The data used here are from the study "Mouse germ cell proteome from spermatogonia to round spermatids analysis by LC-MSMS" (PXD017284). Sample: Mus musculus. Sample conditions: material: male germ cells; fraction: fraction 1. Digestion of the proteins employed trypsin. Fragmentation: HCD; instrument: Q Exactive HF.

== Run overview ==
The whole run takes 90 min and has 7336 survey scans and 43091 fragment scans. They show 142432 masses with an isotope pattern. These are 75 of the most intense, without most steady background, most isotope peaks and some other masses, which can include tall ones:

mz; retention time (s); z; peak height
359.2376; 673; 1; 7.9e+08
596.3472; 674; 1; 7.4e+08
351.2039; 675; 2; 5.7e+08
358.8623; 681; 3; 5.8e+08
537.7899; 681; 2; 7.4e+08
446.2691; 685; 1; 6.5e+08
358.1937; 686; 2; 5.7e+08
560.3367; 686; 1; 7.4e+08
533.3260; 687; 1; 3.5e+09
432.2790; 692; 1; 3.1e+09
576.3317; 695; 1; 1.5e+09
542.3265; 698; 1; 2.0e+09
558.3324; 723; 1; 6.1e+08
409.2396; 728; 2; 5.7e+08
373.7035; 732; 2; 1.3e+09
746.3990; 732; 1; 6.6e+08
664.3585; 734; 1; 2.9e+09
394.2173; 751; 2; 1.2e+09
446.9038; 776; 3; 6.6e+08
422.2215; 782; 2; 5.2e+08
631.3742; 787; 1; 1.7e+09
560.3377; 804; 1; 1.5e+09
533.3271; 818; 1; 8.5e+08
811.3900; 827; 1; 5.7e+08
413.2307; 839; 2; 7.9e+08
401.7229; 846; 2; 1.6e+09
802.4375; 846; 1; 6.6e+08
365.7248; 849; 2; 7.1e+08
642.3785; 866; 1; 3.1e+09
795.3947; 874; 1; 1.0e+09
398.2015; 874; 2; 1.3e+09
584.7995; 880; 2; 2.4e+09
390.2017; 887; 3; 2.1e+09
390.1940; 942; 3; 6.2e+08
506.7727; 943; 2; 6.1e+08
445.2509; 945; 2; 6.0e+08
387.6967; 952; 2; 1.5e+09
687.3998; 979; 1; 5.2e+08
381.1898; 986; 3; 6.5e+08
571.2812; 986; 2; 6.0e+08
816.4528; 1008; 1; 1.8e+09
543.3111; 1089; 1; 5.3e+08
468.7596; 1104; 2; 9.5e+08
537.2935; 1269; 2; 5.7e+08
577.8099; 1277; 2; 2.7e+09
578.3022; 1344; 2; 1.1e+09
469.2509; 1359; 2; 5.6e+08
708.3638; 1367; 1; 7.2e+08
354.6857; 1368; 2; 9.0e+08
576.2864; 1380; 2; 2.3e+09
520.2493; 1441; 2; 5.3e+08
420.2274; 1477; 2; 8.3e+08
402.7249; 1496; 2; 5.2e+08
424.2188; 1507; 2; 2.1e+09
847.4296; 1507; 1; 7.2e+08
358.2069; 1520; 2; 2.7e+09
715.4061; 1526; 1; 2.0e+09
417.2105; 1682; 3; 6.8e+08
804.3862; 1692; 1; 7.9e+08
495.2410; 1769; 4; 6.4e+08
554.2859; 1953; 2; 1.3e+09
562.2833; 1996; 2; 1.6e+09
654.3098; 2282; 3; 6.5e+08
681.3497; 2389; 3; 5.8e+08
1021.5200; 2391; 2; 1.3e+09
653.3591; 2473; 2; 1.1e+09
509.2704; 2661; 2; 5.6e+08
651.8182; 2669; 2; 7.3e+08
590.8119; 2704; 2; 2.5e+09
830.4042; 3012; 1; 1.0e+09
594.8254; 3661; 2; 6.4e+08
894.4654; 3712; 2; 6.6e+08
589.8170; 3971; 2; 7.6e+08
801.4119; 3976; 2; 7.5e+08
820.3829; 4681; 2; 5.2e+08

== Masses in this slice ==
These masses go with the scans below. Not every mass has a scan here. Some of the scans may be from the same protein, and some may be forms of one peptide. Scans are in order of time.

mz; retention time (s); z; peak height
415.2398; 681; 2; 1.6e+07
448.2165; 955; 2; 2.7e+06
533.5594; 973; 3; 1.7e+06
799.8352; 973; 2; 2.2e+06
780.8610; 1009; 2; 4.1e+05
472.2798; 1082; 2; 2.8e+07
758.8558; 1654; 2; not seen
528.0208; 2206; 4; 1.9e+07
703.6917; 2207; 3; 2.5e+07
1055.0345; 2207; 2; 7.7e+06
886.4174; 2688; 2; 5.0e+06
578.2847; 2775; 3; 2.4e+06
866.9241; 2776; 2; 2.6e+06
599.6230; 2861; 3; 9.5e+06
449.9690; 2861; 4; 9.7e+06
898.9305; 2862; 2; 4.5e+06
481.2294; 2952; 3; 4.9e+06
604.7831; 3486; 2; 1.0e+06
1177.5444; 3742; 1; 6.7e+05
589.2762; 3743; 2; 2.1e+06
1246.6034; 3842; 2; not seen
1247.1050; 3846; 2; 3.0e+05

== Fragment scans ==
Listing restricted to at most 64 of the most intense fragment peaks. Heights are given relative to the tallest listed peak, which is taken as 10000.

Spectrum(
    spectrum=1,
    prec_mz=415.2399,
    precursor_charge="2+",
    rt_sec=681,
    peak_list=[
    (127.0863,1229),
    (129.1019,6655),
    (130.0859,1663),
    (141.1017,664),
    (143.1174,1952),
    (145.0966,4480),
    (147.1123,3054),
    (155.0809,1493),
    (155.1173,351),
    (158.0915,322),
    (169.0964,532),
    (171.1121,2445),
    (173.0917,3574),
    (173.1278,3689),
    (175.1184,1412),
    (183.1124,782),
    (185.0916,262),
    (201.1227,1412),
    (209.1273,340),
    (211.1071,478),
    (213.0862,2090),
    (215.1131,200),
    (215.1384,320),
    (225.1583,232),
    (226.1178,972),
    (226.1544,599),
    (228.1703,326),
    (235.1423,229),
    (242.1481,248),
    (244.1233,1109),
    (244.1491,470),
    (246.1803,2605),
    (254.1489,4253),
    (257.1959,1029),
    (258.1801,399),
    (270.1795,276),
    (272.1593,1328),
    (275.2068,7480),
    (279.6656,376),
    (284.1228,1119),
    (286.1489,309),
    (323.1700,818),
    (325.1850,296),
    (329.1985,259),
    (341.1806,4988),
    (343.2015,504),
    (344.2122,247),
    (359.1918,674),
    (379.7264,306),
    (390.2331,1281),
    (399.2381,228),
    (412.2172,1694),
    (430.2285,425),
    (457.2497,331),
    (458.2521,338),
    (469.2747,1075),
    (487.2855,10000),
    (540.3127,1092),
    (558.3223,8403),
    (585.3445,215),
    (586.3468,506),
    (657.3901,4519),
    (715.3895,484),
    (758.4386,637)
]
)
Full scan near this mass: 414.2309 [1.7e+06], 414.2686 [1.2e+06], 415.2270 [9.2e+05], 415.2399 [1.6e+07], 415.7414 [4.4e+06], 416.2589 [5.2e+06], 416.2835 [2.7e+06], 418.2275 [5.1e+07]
Peptide: ATVAPDKK
P(correct): 99%
Next best: none in contention
Ions assigned: 129.10 = y(1)-H2O; 130.09 = y(1)-NH3; 141.10 = int AP-CO; 143.12 = int VA-CO; 145.10 = a(2); 147.11 = y(1); 155.08 = b(2)-H2O; 169.10 = int AP; 171.11 = int VA; 173.09 = b(2); 173.13 = int TV-CO; 183.11 = int TV-H2O; 185.09 = int PD-CO; 201.12 = int TV; 213.09 = int PD; 235.14 = y(4)-H2O²⁺; 244.15 = y(4)²⁺; 254.15 = b(3)-H2O; 257.20 = y(2)-H2O; 258.18 = y(2)-NH3; 272.16 = b(3); 275.21 = y(2); 279.67 = y(5)²⁺; 284.12 = int APD; 325.19 = b(4)-H2O; 329.20 = y(6)²⁺; 341.18 = int PDK; 379.73 = y(7)²⁺; 390.23 = y(3); 412.22 = int APDK; 469.27 = y(4)-H2O; 487.29 = y(4); 540.31 = y(5)-H2O; 558.32 = y(5); 657.39 = y(6); 758.44 = y(7)

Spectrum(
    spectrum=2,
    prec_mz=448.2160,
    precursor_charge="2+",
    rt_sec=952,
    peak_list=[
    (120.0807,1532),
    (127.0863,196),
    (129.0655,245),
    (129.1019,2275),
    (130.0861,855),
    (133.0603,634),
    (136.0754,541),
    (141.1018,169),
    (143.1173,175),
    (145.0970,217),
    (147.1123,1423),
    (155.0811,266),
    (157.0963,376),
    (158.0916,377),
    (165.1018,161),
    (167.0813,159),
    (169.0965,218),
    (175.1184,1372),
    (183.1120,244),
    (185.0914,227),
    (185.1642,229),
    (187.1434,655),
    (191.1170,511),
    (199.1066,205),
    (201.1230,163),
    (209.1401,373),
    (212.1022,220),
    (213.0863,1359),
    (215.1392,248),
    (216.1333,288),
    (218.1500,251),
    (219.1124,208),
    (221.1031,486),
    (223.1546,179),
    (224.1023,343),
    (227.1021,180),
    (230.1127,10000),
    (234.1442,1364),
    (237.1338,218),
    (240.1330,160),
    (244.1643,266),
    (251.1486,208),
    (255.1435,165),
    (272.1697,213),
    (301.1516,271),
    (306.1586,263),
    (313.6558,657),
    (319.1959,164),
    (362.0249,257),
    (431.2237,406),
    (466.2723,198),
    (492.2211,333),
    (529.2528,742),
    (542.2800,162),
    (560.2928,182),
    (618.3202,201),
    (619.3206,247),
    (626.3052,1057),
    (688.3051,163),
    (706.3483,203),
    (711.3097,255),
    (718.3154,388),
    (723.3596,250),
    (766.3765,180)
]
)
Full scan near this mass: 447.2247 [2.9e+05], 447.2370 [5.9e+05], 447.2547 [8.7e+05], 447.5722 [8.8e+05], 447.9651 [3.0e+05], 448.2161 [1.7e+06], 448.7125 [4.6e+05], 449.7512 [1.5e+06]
Peptide: no reliable match

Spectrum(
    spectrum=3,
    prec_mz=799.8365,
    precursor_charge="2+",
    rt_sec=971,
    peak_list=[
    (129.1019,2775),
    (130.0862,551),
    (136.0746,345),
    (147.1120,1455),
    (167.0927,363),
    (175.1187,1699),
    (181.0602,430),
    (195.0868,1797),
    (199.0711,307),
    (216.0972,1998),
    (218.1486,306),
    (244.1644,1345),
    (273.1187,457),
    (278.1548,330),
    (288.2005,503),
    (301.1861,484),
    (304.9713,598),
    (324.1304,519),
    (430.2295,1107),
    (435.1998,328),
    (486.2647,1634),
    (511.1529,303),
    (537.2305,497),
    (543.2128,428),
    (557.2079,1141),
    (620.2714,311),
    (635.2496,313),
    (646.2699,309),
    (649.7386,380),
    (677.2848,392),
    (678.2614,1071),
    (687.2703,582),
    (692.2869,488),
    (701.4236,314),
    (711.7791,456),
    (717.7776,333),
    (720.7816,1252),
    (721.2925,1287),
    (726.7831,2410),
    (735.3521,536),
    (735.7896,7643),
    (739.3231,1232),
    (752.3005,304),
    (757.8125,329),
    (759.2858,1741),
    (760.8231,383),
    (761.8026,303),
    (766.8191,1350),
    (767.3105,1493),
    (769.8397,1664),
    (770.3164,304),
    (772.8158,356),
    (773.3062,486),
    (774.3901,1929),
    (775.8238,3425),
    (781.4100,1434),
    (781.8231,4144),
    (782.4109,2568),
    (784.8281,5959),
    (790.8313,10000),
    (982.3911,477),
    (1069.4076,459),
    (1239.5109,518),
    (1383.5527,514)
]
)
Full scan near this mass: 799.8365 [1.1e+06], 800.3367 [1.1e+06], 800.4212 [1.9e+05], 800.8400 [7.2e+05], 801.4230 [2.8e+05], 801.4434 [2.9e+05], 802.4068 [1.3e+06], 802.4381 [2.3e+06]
Peptide: SQGSGLSSGGAGEGQGPK with a calcium ion in place of two protons (+37.947 Da) (unlocalised)
P(correct): 90%
Next best: none in contention
Ions assigned: 129.10 = y(1)-H2O; 130.09 = y(1)-NH3; 147.11 = y(1); 199.07 = b(2)-NH3; 216.10 = b(2); 244.16 = y(2); 273.12 = b(3); 301.19 = y(3); 486.26 = y(5); 620.27 = y(14)²⁺; 635.25 = y(6)-H2O; 692.29 = y(16)²⁺; 790.83 = prec-H2O²⁺; 982.39 = y(11); 1069.41 = y(12); 1239.51 = y(14)

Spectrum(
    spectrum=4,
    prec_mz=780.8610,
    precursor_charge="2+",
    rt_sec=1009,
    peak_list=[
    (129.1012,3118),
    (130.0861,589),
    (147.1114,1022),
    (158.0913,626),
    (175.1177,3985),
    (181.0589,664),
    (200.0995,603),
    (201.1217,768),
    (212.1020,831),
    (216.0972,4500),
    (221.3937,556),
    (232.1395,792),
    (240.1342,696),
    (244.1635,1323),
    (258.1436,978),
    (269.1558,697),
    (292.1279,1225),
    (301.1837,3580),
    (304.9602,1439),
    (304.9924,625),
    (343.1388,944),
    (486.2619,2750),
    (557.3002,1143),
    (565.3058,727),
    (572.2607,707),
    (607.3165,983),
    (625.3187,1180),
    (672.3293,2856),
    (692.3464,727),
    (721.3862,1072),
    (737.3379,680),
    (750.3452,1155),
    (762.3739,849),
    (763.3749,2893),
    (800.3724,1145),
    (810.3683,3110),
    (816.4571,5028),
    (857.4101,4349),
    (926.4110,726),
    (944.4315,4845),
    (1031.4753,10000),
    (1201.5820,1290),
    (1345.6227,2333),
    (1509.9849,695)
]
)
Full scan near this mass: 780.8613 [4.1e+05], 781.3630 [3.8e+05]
Compared with scan 3, this peptide measures about 37.95 Da lighter. Shared peaks include scan 3's b(2), y(1), y(2), y(3) and y(5). Moved by the same mass: that scan's y(11) to 944.43, y(12) to 1031.48, y(14) to 1201.58.
Peptide: SQGSGLSSGGAGEGQGPK
P(correct): 99%
Next best: none in contention
Ions assigned: 129.10 = y(1)-H2O; 130.09 = y(1)-NH3; 147.11 = y(1); 201.12 = int LS; 216.10 = b(2); 240.13 = int SGL-H2O; 244.16 = y(2); 258.14 = int SGL; 301.18 = y(3); 486.26 = y(5); 672.33 = y(7); 737.34 = y(17)²⁺; 800.37 = y(9); 857.41 = y(10); 926.41 = y(11)-H2O; 944.43 = y(11); 1031.48 = y(12); 1201.58 = y(14); 1345.62 = y(16)

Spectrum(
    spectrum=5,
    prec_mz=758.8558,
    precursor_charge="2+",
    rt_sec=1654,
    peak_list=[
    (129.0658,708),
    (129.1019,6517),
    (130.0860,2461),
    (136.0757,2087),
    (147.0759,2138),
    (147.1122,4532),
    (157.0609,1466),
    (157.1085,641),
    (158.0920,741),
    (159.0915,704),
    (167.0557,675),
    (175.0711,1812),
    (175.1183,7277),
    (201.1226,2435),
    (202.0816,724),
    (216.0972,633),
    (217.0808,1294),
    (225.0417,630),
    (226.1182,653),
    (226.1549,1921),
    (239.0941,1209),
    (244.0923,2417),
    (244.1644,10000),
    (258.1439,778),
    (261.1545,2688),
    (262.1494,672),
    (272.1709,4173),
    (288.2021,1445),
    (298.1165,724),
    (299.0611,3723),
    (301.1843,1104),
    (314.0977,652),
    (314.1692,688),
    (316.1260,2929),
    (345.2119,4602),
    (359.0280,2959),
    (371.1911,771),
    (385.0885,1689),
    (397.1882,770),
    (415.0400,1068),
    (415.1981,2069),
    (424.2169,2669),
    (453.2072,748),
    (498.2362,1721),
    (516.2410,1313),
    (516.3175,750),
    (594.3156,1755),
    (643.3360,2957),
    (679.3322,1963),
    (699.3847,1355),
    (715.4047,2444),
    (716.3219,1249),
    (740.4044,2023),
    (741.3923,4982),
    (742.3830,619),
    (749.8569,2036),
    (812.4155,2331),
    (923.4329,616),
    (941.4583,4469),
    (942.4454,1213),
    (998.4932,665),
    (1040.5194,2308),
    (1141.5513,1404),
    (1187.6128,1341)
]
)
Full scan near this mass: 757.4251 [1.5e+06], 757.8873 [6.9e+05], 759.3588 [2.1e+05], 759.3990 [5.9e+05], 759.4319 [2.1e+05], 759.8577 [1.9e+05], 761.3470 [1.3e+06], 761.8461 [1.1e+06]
Peptide: SSSNTVESTSLYNK
P(correct): 99%
Next best: none in contention
Ions assigned: 129.10 = y(1)-H2O; 130.09 = y(1)-NH3; 136.08 = Imm-Y; 147.08 = a(2); 147.11 = y(1); 157.06 = b(2)-H2O; 175.07 = b(2); 244.09 = b(3)-H2O; 261.15 = y(2); 424.22 = y(3); 749.86 = prec-H2O²⁺; 812.42 = y(7); 923.43 = y(8)-H2O; 941.46 = y(8); 1040.52 = y(9); 1141.55 = y(10)

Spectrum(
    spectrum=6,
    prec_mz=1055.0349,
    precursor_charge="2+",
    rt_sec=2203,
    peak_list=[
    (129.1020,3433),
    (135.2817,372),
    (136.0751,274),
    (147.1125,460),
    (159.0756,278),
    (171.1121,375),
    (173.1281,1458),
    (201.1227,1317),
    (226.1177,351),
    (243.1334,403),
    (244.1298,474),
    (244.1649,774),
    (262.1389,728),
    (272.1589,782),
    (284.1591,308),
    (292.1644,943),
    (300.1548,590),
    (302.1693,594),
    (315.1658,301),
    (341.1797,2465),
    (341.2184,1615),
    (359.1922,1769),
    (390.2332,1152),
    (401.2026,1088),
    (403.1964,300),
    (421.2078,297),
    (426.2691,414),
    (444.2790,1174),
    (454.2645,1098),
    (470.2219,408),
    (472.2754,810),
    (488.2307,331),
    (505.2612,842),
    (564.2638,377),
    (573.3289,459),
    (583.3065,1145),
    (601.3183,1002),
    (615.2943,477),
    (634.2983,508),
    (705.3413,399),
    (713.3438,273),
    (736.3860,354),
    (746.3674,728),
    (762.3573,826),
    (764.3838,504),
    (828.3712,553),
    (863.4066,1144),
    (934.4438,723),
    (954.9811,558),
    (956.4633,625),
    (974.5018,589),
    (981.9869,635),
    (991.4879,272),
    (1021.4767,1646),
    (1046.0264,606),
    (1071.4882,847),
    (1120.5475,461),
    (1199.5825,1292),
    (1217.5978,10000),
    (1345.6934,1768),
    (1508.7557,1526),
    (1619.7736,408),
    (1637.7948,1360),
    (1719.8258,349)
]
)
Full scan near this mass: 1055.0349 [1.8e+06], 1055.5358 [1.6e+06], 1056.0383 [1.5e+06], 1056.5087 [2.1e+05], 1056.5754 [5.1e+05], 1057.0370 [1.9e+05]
Peptide: SLTGIEYKPVSATGAEDKDK
P(correct): 99%
Next best: none in contention
Ions assigned: 129.10 = y(1)-H2O; 136.08 = Imm-Y; 147.11 = y(1); 159.08 = int TG; 171.11 = int GI; 173.13 = a(2); 201.12 = b(2); 243.13 = int IE; 244.13 = y(2)-H2O; 262.14 = y(2); 272.16 = int LTG; 284.16 = b(3)-H2O; 292.16 = int YK; 300.15 = int GIE; 302.17 = b(3); 341.18 = b(4)-H2O; 359.19 = b(4); 390.23 = y(3); 401.20 = int TGIE; 403.20 = int EYK-H2O; 421.21 = int EYK; 444.28 = a(5); 454.26 = b(5)-H2O; 472.28 = b(5); 488.23 = y(4)-NH3; 505.26 = y(4); 583.31 = b(6)-H2O; 601.32 = b(6); 634.30 = y(5); 705.34 = y(6); 736.39 = a(7); 746.37 = b(7)-H2O; 762.36 = y(7); 764.38 = b(7); 863.41 = y(8); 934.44 = y(9); 954.98 = y(18)²⁺; 981.99 = b(19)²⁺; 1021.48 = y(10); 1046.03 = prec-H2O²⁺; 1120.55 = y(11); 1199.58 = y(12)-H2O; 1217.60 = y(12); 1345.69 = y(13); 1508.76 = y(14); 1619.77 = y(15)-H2O; 1637.79 = y(15); 1719.83 = b(17)

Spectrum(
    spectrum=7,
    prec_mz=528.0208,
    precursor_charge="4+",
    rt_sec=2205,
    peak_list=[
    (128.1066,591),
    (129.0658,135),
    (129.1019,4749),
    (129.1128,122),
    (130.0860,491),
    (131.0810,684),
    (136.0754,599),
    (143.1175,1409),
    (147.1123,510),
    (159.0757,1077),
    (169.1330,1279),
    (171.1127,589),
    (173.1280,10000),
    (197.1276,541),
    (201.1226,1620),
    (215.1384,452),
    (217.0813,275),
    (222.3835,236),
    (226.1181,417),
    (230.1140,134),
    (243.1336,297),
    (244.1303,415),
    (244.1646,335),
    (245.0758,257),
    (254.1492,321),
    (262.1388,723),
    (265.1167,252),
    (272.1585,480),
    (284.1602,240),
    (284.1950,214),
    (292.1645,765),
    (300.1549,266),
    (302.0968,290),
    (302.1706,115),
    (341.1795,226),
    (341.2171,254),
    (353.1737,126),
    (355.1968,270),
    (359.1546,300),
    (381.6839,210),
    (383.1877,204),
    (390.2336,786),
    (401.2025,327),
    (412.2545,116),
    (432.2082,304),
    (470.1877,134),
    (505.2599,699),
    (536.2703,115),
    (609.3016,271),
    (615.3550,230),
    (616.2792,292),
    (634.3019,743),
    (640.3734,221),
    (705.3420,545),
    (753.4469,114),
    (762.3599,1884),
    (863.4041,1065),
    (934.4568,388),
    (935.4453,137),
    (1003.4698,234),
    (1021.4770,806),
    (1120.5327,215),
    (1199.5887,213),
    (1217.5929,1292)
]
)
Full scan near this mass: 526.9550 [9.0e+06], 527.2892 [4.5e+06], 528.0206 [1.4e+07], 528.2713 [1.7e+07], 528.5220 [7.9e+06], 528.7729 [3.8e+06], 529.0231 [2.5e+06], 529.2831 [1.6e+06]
The same neutral mass as scan 6, at another charge and at about the same time. Shared peaks include that scan's y(3), y(4), y(5), y(6), y(7), y(8), y(10) and y(12).
Peptide: SLTGIEYKPVSATGAEDKDK
P(correct): 99%
Next best: none in contention
Ions assigned: 129.07 = int GA; 129.10 = y(1)-H2O; 130.09 = y(1)-NH3; 131.08 = int TG-CO; 136.08 = Imm-Y; 143.12 = int GI-CO; 147.11 = y(1); 159.08 = int TG; 169.13 = int PV-CO; 171.11 = int GI; 173.13 = a(2); 197.13 = int PV; 201.12 = b(2); 215.14 = int LT; 217.08 = int ED-CO; 230.11 = int ATG; 243.13 = int IE; 244.13 = y(2)-H2O; 245.08 = int ED; 254.15 = int LTG-H2O; 262.14 = y(2); 272.16 = int LTG; 284.16 = b(3)-H2O; 292.16 = int YK; 300.15 = int GIE; 302.17 = b(3); 341.18 = b(4)-H2O; 353.17 = y(6)²⁺; 355.20 = int PVSA; 359.15 = int DKD; 381.68 = y(7)²⁺; 390.23 = y(3); 401.20 = int TGIE; 412.25 = int KPVS; 432.21 = y(8)²⁺; 505.26 = y(4); 609.30 = y(12)²⁺; 634.30 = y(5); 705.34 = y(6); 762.36 = y(7); 863.40 = y(8); 1003.47 = y(10)-H2O; 1021.48 = y(10); 1199.59 = y(12)-H2O; 1217.59 = y(12)

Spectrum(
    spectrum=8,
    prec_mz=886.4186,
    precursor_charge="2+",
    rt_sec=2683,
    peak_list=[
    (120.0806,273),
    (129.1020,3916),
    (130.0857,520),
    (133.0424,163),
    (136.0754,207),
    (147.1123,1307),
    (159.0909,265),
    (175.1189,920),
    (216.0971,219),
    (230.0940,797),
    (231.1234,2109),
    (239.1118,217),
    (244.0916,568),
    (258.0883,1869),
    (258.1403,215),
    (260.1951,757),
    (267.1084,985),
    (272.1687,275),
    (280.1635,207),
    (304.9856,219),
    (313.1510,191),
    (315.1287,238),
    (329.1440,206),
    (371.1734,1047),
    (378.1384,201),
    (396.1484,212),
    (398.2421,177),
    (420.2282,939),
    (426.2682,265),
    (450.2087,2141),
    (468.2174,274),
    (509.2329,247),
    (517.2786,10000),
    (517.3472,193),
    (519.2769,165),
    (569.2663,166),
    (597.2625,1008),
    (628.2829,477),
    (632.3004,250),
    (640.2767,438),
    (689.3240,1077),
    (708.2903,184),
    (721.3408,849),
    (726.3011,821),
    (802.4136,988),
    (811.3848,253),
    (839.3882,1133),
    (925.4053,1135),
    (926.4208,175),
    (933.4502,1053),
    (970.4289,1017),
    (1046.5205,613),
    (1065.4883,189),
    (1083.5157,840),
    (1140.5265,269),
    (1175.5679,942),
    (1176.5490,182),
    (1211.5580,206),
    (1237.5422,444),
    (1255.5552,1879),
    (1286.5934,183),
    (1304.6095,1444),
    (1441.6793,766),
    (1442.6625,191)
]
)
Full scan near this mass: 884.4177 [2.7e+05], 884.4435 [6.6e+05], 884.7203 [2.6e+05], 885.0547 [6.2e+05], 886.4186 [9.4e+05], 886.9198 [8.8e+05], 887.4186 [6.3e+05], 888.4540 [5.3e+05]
Peptide: DSKHEELMLGDPC(cam)LK
P(correct): 99%
Next best: none in contention
Ions assigned: 129.10 = y(1)-H2O; 130.09 = y(1)-NH3; 133.04 = Imm-C(cam); 147.11 = y(1); 230.09 = int PC(cam)-CO; 239.11 = int HE-CO; 258.09 = int PC(cam); 260.20 = y(2); 267.11 = int HE; 313.15 = b(3)-H2O; 371.17 = int PC(cam)L; 378.14 = int HEE-H2O; 396.15 = int HEE; 420.23 = y(3); 450.21 = b(4)-H2O; 468.22 = b(4); 509.23 = int HEEL; 517.28 = y(4); 569.27 = a(5); 597.26 = b(5); 628.28 = b(11)²⁺; 632.30 = y(5); 689.32 = y(6); 708.29 = b(6)-H2O; 721.34 = y(12)²⁺; 726.30 = b(6); 802.41 = y(7); 839.39 = b(7); 933.45 = y(8); 970.43 = b(8); 1046.52 = y(9); 1065.49 = b(9)-H2O; 1083.52 = b(9); 1140.53 = b(10); 1175.57 = y(10); 1237.54 = b(11)-H2O; 1255.56 = b(11); 1286.59 = y(11)-H2O; 1304.61 = y(11); 1441.68 = y(12)

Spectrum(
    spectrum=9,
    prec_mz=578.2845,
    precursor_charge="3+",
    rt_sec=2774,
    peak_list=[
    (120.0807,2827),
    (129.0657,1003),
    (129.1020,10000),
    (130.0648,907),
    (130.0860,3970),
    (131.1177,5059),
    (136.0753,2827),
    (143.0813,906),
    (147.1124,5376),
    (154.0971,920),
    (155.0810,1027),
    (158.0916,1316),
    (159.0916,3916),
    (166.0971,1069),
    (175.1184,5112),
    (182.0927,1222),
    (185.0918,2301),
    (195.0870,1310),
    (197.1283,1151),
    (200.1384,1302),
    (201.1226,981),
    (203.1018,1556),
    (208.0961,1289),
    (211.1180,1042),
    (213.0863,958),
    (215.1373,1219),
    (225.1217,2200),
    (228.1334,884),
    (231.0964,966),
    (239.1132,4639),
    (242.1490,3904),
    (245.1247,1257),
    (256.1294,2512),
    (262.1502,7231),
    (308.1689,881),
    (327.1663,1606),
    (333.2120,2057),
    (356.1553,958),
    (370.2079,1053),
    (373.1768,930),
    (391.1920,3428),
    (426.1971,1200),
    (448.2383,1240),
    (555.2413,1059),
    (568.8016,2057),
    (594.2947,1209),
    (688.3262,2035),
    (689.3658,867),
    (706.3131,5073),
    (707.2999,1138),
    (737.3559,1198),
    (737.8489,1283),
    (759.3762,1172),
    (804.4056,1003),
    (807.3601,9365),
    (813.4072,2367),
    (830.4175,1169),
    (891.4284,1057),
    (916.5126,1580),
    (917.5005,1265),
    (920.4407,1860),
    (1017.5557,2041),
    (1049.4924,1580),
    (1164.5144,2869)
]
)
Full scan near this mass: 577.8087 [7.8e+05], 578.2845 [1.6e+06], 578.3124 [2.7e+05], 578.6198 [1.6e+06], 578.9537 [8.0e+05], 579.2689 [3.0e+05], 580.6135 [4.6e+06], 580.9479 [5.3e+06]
Peptide: LQQAKDEITEWESR
P(correct): 99%
Next best: none in contention
Ions assigned: 158.09 = y(1)-NH3; 159.09 = Imm-W; 175.12 = y(1); 225.12 = b(2)-NH3; 242.15 = b(2); 245.12 = y(2)-NH3; 262.15 = y(2); 370.21 = b(3); 391.19 = y(3); 706.31 = y(5); 737.36 = y(12)-H2O²⁺; 737.85 = y(12)-NH3²⁺; 807.36 = y(6); 813.41 = b(7); 920.44 = y(7); 1049.49 = y(8); 1164.51 = y(9)

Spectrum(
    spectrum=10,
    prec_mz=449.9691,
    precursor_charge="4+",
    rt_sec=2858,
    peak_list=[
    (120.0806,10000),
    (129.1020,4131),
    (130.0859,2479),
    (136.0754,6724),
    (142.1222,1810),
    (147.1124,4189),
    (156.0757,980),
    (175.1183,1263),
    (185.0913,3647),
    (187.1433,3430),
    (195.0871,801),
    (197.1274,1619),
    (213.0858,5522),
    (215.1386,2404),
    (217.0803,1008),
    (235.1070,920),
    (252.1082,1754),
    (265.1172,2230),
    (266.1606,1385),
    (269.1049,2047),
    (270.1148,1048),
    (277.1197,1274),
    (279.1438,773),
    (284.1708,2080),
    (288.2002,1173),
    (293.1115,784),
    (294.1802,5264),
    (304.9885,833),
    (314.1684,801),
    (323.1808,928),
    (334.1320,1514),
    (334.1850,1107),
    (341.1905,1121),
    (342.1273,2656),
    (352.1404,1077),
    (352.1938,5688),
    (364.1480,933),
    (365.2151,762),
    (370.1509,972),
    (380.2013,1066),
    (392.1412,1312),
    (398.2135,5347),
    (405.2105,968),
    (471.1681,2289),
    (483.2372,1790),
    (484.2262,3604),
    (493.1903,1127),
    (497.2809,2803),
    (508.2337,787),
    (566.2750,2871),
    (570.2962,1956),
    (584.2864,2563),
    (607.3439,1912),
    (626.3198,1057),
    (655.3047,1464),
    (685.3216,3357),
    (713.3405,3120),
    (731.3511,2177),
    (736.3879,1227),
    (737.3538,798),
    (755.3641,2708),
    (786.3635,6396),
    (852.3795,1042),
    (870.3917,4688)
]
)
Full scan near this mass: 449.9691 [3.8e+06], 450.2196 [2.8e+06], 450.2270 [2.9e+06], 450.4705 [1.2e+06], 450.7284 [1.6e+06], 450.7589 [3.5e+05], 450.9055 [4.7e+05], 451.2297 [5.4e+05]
Peptide: TIHMTFVPDEEVGGHK
P(correct): 99%
Next best: none in contention
Ions assigned: 120.08 = Imm-F; 129.10 = y(1)-H2O; 130.09 = y(1)-NH3; 147.11 = y(1); 185.09 = int PD-CO; 187.14 = a(2); 195.09 = int GH; 197.13 = b(2)-H2O; 213.09 = int PD; 215.14 = b(2); 252.11 = int GGH; 266.16 = y(2)-H2O; 269.10 = int HM; 284.17 = y(2); 323.18 = y(3)-H2O; 334.19 = b(3)-H2O; 341.19 = y(3); 342.13 = int PDE; 352.14 = int HMT-H2O; 352.19 = b(3); 370.15 = int HMT; 380.20 = y(4)-H2O; 398.21 = y(4); 471.17 = int PDEE; 483.24 = b(4); 484.23 = y(9)²⁺; 497.28 = y(5); 566.28 = b(5)-H2O; 584.29 = b(5); 626.32 = y(6); 713.34 = b(6)-H2O; 731.35 = b(6); 737.35 = y(7)-H2O; 755.36 = y(7); 852.38 = y(8)-H2O; 870.39 = y(8)

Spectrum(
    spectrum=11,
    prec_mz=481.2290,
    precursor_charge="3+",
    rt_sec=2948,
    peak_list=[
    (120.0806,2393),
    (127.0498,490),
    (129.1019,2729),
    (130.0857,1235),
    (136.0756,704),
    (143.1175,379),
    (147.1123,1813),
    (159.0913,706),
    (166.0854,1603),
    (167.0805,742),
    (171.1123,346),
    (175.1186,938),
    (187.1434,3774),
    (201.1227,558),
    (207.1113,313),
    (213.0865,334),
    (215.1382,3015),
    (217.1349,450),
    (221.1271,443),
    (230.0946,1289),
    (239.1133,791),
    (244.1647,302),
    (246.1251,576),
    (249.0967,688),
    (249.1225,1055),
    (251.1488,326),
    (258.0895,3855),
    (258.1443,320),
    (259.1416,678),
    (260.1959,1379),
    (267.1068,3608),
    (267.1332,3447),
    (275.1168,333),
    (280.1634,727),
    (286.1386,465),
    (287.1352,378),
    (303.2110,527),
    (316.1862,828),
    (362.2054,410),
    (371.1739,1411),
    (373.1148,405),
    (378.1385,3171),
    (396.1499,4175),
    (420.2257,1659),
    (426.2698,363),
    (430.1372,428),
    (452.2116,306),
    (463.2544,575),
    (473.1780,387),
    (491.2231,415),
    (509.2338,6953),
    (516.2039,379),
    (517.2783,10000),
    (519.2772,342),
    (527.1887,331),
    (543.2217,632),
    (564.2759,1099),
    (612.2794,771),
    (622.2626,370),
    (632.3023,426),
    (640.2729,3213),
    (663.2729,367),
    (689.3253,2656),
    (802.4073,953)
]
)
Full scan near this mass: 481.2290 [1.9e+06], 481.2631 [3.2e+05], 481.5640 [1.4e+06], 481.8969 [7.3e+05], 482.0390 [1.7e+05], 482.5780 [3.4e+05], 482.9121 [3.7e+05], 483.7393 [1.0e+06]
Compared with scan 8, the neutral mass is about 330.16 Da lighter. Recurring here: scan 8's y(1), y(2), y(3), y(4), y(5), y(6) and y(7). Moved by the same mass: that scan's b(5) to 267.11 (b(2) here), b(6) to 396.15 (b(3) here), b(7) to 509.23 (b(4) here), b(8) to 640.27 (b(5) here).
Peptide: HEELMLGDPC(cam)LK
P(correct): 99%
Next best: none in contention
Ions assigned: 129.10 = y(1)-H2O; 130.09 = y(1)-NH3; 143.12 = int LG-CO; 147.11 = y(1); 171.11 = int LG; 213.09 = int DP; 230.09 = int PC(cam)-CO; 239.11 = a(2); 249.10 = b(2)-H2O; 258.09 = int PC(cam); 259.14 = y(4)²⁺; 260.20 = y(2); 267.11 = b(2); 286.14 = int LGD; 371.17 = int PC(cam)L; 373.11 = int DPC(cam); 378.14 = b(3)-H2O; 396.15 = b(3); 420.23 = y(3); 430.14 = int GDPC(cam); 491.22 = b(4)-H2O; 509.23 = b(4); 517.28 = y(4); 612.28 = a(5); 622.26 = b(5)-H2O; 632.30 = y(5); 640.27 = b(5); 689.33 = y(6); 802.41 = y(7)

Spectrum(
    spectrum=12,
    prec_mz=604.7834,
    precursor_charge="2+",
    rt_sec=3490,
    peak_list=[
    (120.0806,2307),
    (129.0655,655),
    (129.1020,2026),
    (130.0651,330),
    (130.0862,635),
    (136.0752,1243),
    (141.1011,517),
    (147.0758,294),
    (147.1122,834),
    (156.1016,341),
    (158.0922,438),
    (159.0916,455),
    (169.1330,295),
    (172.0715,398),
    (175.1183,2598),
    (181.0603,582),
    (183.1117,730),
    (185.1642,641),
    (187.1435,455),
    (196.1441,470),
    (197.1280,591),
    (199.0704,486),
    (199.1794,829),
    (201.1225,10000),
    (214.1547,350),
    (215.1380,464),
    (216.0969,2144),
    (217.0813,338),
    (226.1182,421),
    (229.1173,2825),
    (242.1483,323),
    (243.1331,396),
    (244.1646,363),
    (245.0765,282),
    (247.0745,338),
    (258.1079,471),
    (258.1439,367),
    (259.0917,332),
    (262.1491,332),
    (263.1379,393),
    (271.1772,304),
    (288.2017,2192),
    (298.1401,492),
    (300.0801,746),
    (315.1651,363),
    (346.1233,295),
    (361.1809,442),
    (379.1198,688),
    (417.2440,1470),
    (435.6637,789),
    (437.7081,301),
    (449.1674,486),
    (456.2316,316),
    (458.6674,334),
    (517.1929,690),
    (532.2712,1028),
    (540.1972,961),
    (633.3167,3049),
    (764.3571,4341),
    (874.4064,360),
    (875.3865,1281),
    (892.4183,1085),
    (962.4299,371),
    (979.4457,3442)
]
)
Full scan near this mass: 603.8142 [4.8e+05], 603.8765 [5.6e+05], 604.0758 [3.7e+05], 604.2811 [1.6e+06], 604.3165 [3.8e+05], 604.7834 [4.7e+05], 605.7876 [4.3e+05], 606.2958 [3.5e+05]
Peptide: DLSQMTDELR via the M+1 peak
P(correct): 99%
Next best: none in contention
Ions assigned: 158.09 = y(1)-NH3; 175.12 = y(1); 199.07 = int TD-H2O; 201.12 = a(2); 215.14 = int EL-CO; 216.10 = int SQ; 217.08 = int TD; 229.12 = b(2); 243.13 = int EL; 245.08 = int DE; 271.18 = y(2)-NH3; 288.20 = y(2); 298.14 = b(3)-H2O; 346.12 = int TDE; 417.24 = y(3); 437.71 = y(7)-H2O²⁺; 532.27 = y(4); 633.32 = y(5); 764.36 = y(6); 874.41 = y(7)-H2O; 875.39 = y(7)-NH3; 892.42 = y(7); 979.45 = y(8)

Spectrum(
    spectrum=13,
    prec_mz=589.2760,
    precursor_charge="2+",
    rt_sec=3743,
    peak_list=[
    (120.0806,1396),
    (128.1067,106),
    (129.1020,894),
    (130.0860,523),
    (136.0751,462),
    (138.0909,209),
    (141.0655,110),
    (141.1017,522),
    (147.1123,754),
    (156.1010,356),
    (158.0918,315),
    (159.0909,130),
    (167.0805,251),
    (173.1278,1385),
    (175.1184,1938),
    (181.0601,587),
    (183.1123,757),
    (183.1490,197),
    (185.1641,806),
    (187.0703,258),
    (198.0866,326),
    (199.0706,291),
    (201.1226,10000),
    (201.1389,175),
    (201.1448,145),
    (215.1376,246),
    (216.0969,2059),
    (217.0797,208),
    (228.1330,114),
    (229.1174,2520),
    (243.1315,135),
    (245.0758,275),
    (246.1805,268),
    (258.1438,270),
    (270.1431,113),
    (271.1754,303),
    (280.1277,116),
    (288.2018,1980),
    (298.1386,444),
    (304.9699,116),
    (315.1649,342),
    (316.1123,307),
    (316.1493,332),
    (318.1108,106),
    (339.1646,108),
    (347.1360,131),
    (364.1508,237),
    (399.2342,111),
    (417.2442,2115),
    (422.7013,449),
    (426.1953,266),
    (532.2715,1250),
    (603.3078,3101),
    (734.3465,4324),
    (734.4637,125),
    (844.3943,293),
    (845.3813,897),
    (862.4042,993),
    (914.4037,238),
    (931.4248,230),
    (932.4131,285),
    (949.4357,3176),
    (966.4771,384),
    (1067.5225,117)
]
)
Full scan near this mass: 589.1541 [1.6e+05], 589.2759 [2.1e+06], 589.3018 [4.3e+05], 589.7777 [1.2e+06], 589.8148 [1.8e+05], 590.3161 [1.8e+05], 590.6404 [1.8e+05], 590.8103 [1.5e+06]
Peptide: DLSQMADELR
P(correct): 99%
Next best: none in contention
Ions assigned: 158.09 = y(1)-NH3; 175.12 = y(1); 187.07 = int AD; 198.09 = int SQ-H2O; 201.12 = a(2); 215.14 = int EL-CO; 216.10 = int SQ; 217.08 = int DE-CO; 229.12 = b(2); 243.13 = int EL; 245.08 = int DE; 271.18 = y(2)-NH3; 288.20 = y(2); 298.14 = b(3)-H2O; 316.11 = int ADE; 316.15 = b(3); 318.11 = int MAD; 347.14 = int SQM; 399.23 = y(3)-H2O; 417.24 = y(3); 422.70 = y(7)-H2O²⁺; 426.20 = b(4)-H2O; 532.27 = y(4); 603.31 = y(5); 734.35 = y(6); 844.39 = y(7)-H2O; 845.38 = y(7)-NH3; 862.40 = y(7); 931.42 = y(8)-H2O; 932.41 = y(8)-NH3; 949.44 = y(8)

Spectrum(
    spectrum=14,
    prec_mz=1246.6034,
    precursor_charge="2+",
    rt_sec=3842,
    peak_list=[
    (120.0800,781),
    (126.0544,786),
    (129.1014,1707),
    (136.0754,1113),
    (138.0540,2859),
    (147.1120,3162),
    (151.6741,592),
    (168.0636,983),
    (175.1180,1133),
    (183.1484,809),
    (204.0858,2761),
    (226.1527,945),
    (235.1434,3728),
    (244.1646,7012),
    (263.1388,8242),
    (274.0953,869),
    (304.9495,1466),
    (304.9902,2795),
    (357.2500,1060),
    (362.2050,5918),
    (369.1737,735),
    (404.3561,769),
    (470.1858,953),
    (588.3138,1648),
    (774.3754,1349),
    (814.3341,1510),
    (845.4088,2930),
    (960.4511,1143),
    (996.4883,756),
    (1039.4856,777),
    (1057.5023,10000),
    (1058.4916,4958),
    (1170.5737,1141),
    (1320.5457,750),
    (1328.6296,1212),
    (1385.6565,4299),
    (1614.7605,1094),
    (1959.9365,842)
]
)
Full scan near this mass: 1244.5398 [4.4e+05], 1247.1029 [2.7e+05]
Peptide: YVVLGSEETQGGTLPDAGEAC(cam)LPK via the M+1 peak
P(correct): 99%
Next best: none in contention
Ions assigned: 129.10 = y(1)-H2O; 136.08 = Imm-Y; 147.11 = y(1); 226.15 = y(2)-H2O; 235.14 = a(2); 244.16 = y(2); 263.14 = b(2); 357.25 = y(3); 362.21 = b(3); 470.19 = int PDAGE; 588.31 = y(5); 774.38 = y(7); 845.41 = y(8); 960.45 = y(9); 1039.49 = y(10)-H2O; 1057.50 = y(10); 1170.57 = y(11); 1328.63 = y(13); 1385.66 = y(14); 1614.76 = y(16)

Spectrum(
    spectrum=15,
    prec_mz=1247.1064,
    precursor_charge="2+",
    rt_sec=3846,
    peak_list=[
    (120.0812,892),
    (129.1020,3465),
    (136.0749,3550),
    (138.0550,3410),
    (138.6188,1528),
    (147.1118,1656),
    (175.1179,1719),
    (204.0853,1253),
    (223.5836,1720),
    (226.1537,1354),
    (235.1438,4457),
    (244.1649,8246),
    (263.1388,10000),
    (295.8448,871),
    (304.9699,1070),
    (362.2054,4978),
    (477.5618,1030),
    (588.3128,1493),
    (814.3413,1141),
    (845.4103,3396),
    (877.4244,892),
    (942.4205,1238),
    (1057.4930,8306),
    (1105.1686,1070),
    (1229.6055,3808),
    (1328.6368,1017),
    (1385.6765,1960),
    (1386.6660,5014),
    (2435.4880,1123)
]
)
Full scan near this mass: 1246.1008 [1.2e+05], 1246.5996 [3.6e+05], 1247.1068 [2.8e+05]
Peptide: YVVLGSEETQGGTLPDAGEAC(cam)LPK via the M+2 peak
P(correct): 90%
Next best: none in contention
Ions assigned: 129.10 = y(1)-H2O; 136.07 = Imm-Y; 147.11 = y(1); 226.15 = y(2)-H2O; 235.14 = a(2); 244.16 = y(2); 263.14 = b(2); 362.21 = b(3); 588.31 = y(5); 845.41 = y(8); 877.42 = b(8); 942.42 = y(9)-H2O; 1057.49 = y(10); 1328.64 = y(13); 1385.68 = y(14)

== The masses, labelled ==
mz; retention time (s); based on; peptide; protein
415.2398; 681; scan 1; ATVAPDKK; Eprs1
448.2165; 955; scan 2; unknown; -
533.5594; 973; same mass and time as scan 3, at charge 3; SQGSGLSSGGAGEGQGPK with a calcium ion in place of two protons (+37.947 Da); the site is not settled; Eprs1
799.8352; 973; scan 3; SQGSGLSSGGAGEGQGPK and a calcium ion in place of two protons (+37.947 Da), position not fixed by the fragments; Eprs1
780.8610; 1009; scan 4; SQGSGLSSGGAGEGQGPK; Eprs1
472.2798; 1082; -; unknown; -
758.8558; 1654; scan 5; SSSNTVESTSLYNK; Eprs1
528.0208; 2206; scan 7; SLTGIEYKPVSATGAEDKDK; Eprs1
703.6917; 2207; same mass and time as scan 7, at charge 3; SLTGIEYKPVSATGAEDKDK; Eprs1
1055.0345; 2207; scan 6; SLTGIEYKPVSATGAEDKDK; Eprs1
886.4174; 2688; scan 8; DSKHEELMLGDPC(cam)LK; Eprs1
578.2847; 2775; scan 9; LQQAKDEITEWESR; Snx1
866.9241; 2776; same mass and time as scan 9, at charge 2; LQQAKDEITEWESR; Snx1
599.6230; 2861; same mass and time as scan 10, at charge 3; TIHMTFVPDEEVGGHK; Acy1
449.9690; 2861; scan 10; TIHMTFVPDEEVGGHK; Acy1
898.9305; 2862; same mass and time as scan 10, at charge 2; TIHMTFVPDEEVGGHK; Acy1
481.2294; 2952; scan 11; HEELMLGDPC(cam)LK; Eprs1
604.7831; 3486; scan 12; DLSQMTDELR via the M+1 peak; Naa11
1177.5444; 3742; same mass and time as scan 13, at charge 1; DLSQMADELR; a variant or close relative of Naa11
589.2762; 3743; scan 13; DLSQMADELR; a variant or close relative of Naa11
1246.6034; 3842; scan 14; YVVLGSEETQGGTLPDAGEAC(cam)LPK via the M+1 peak; Naa11
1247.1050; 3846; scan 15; YVVLGSEETQGGTLPDAGEAC(cam)LPK via the M+2 peak; Naa11

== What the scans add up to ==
- Scans 1, 3, 4, 5, 6, 7, 8 and 11: 6 peptides of Bifunctional glutamate/proline--tRNA ligase (Eprs1, Q8CGC7). These scans cover residues 174-181, 648-662, 816-829, 944-963 and 992-1009 of its 1512 residues.
- Scans 12, 13, 14 and 15: 3 peptides of N-alpha-acetyltransferase 11 (Naa11, Q3UX61) or of its close relatives.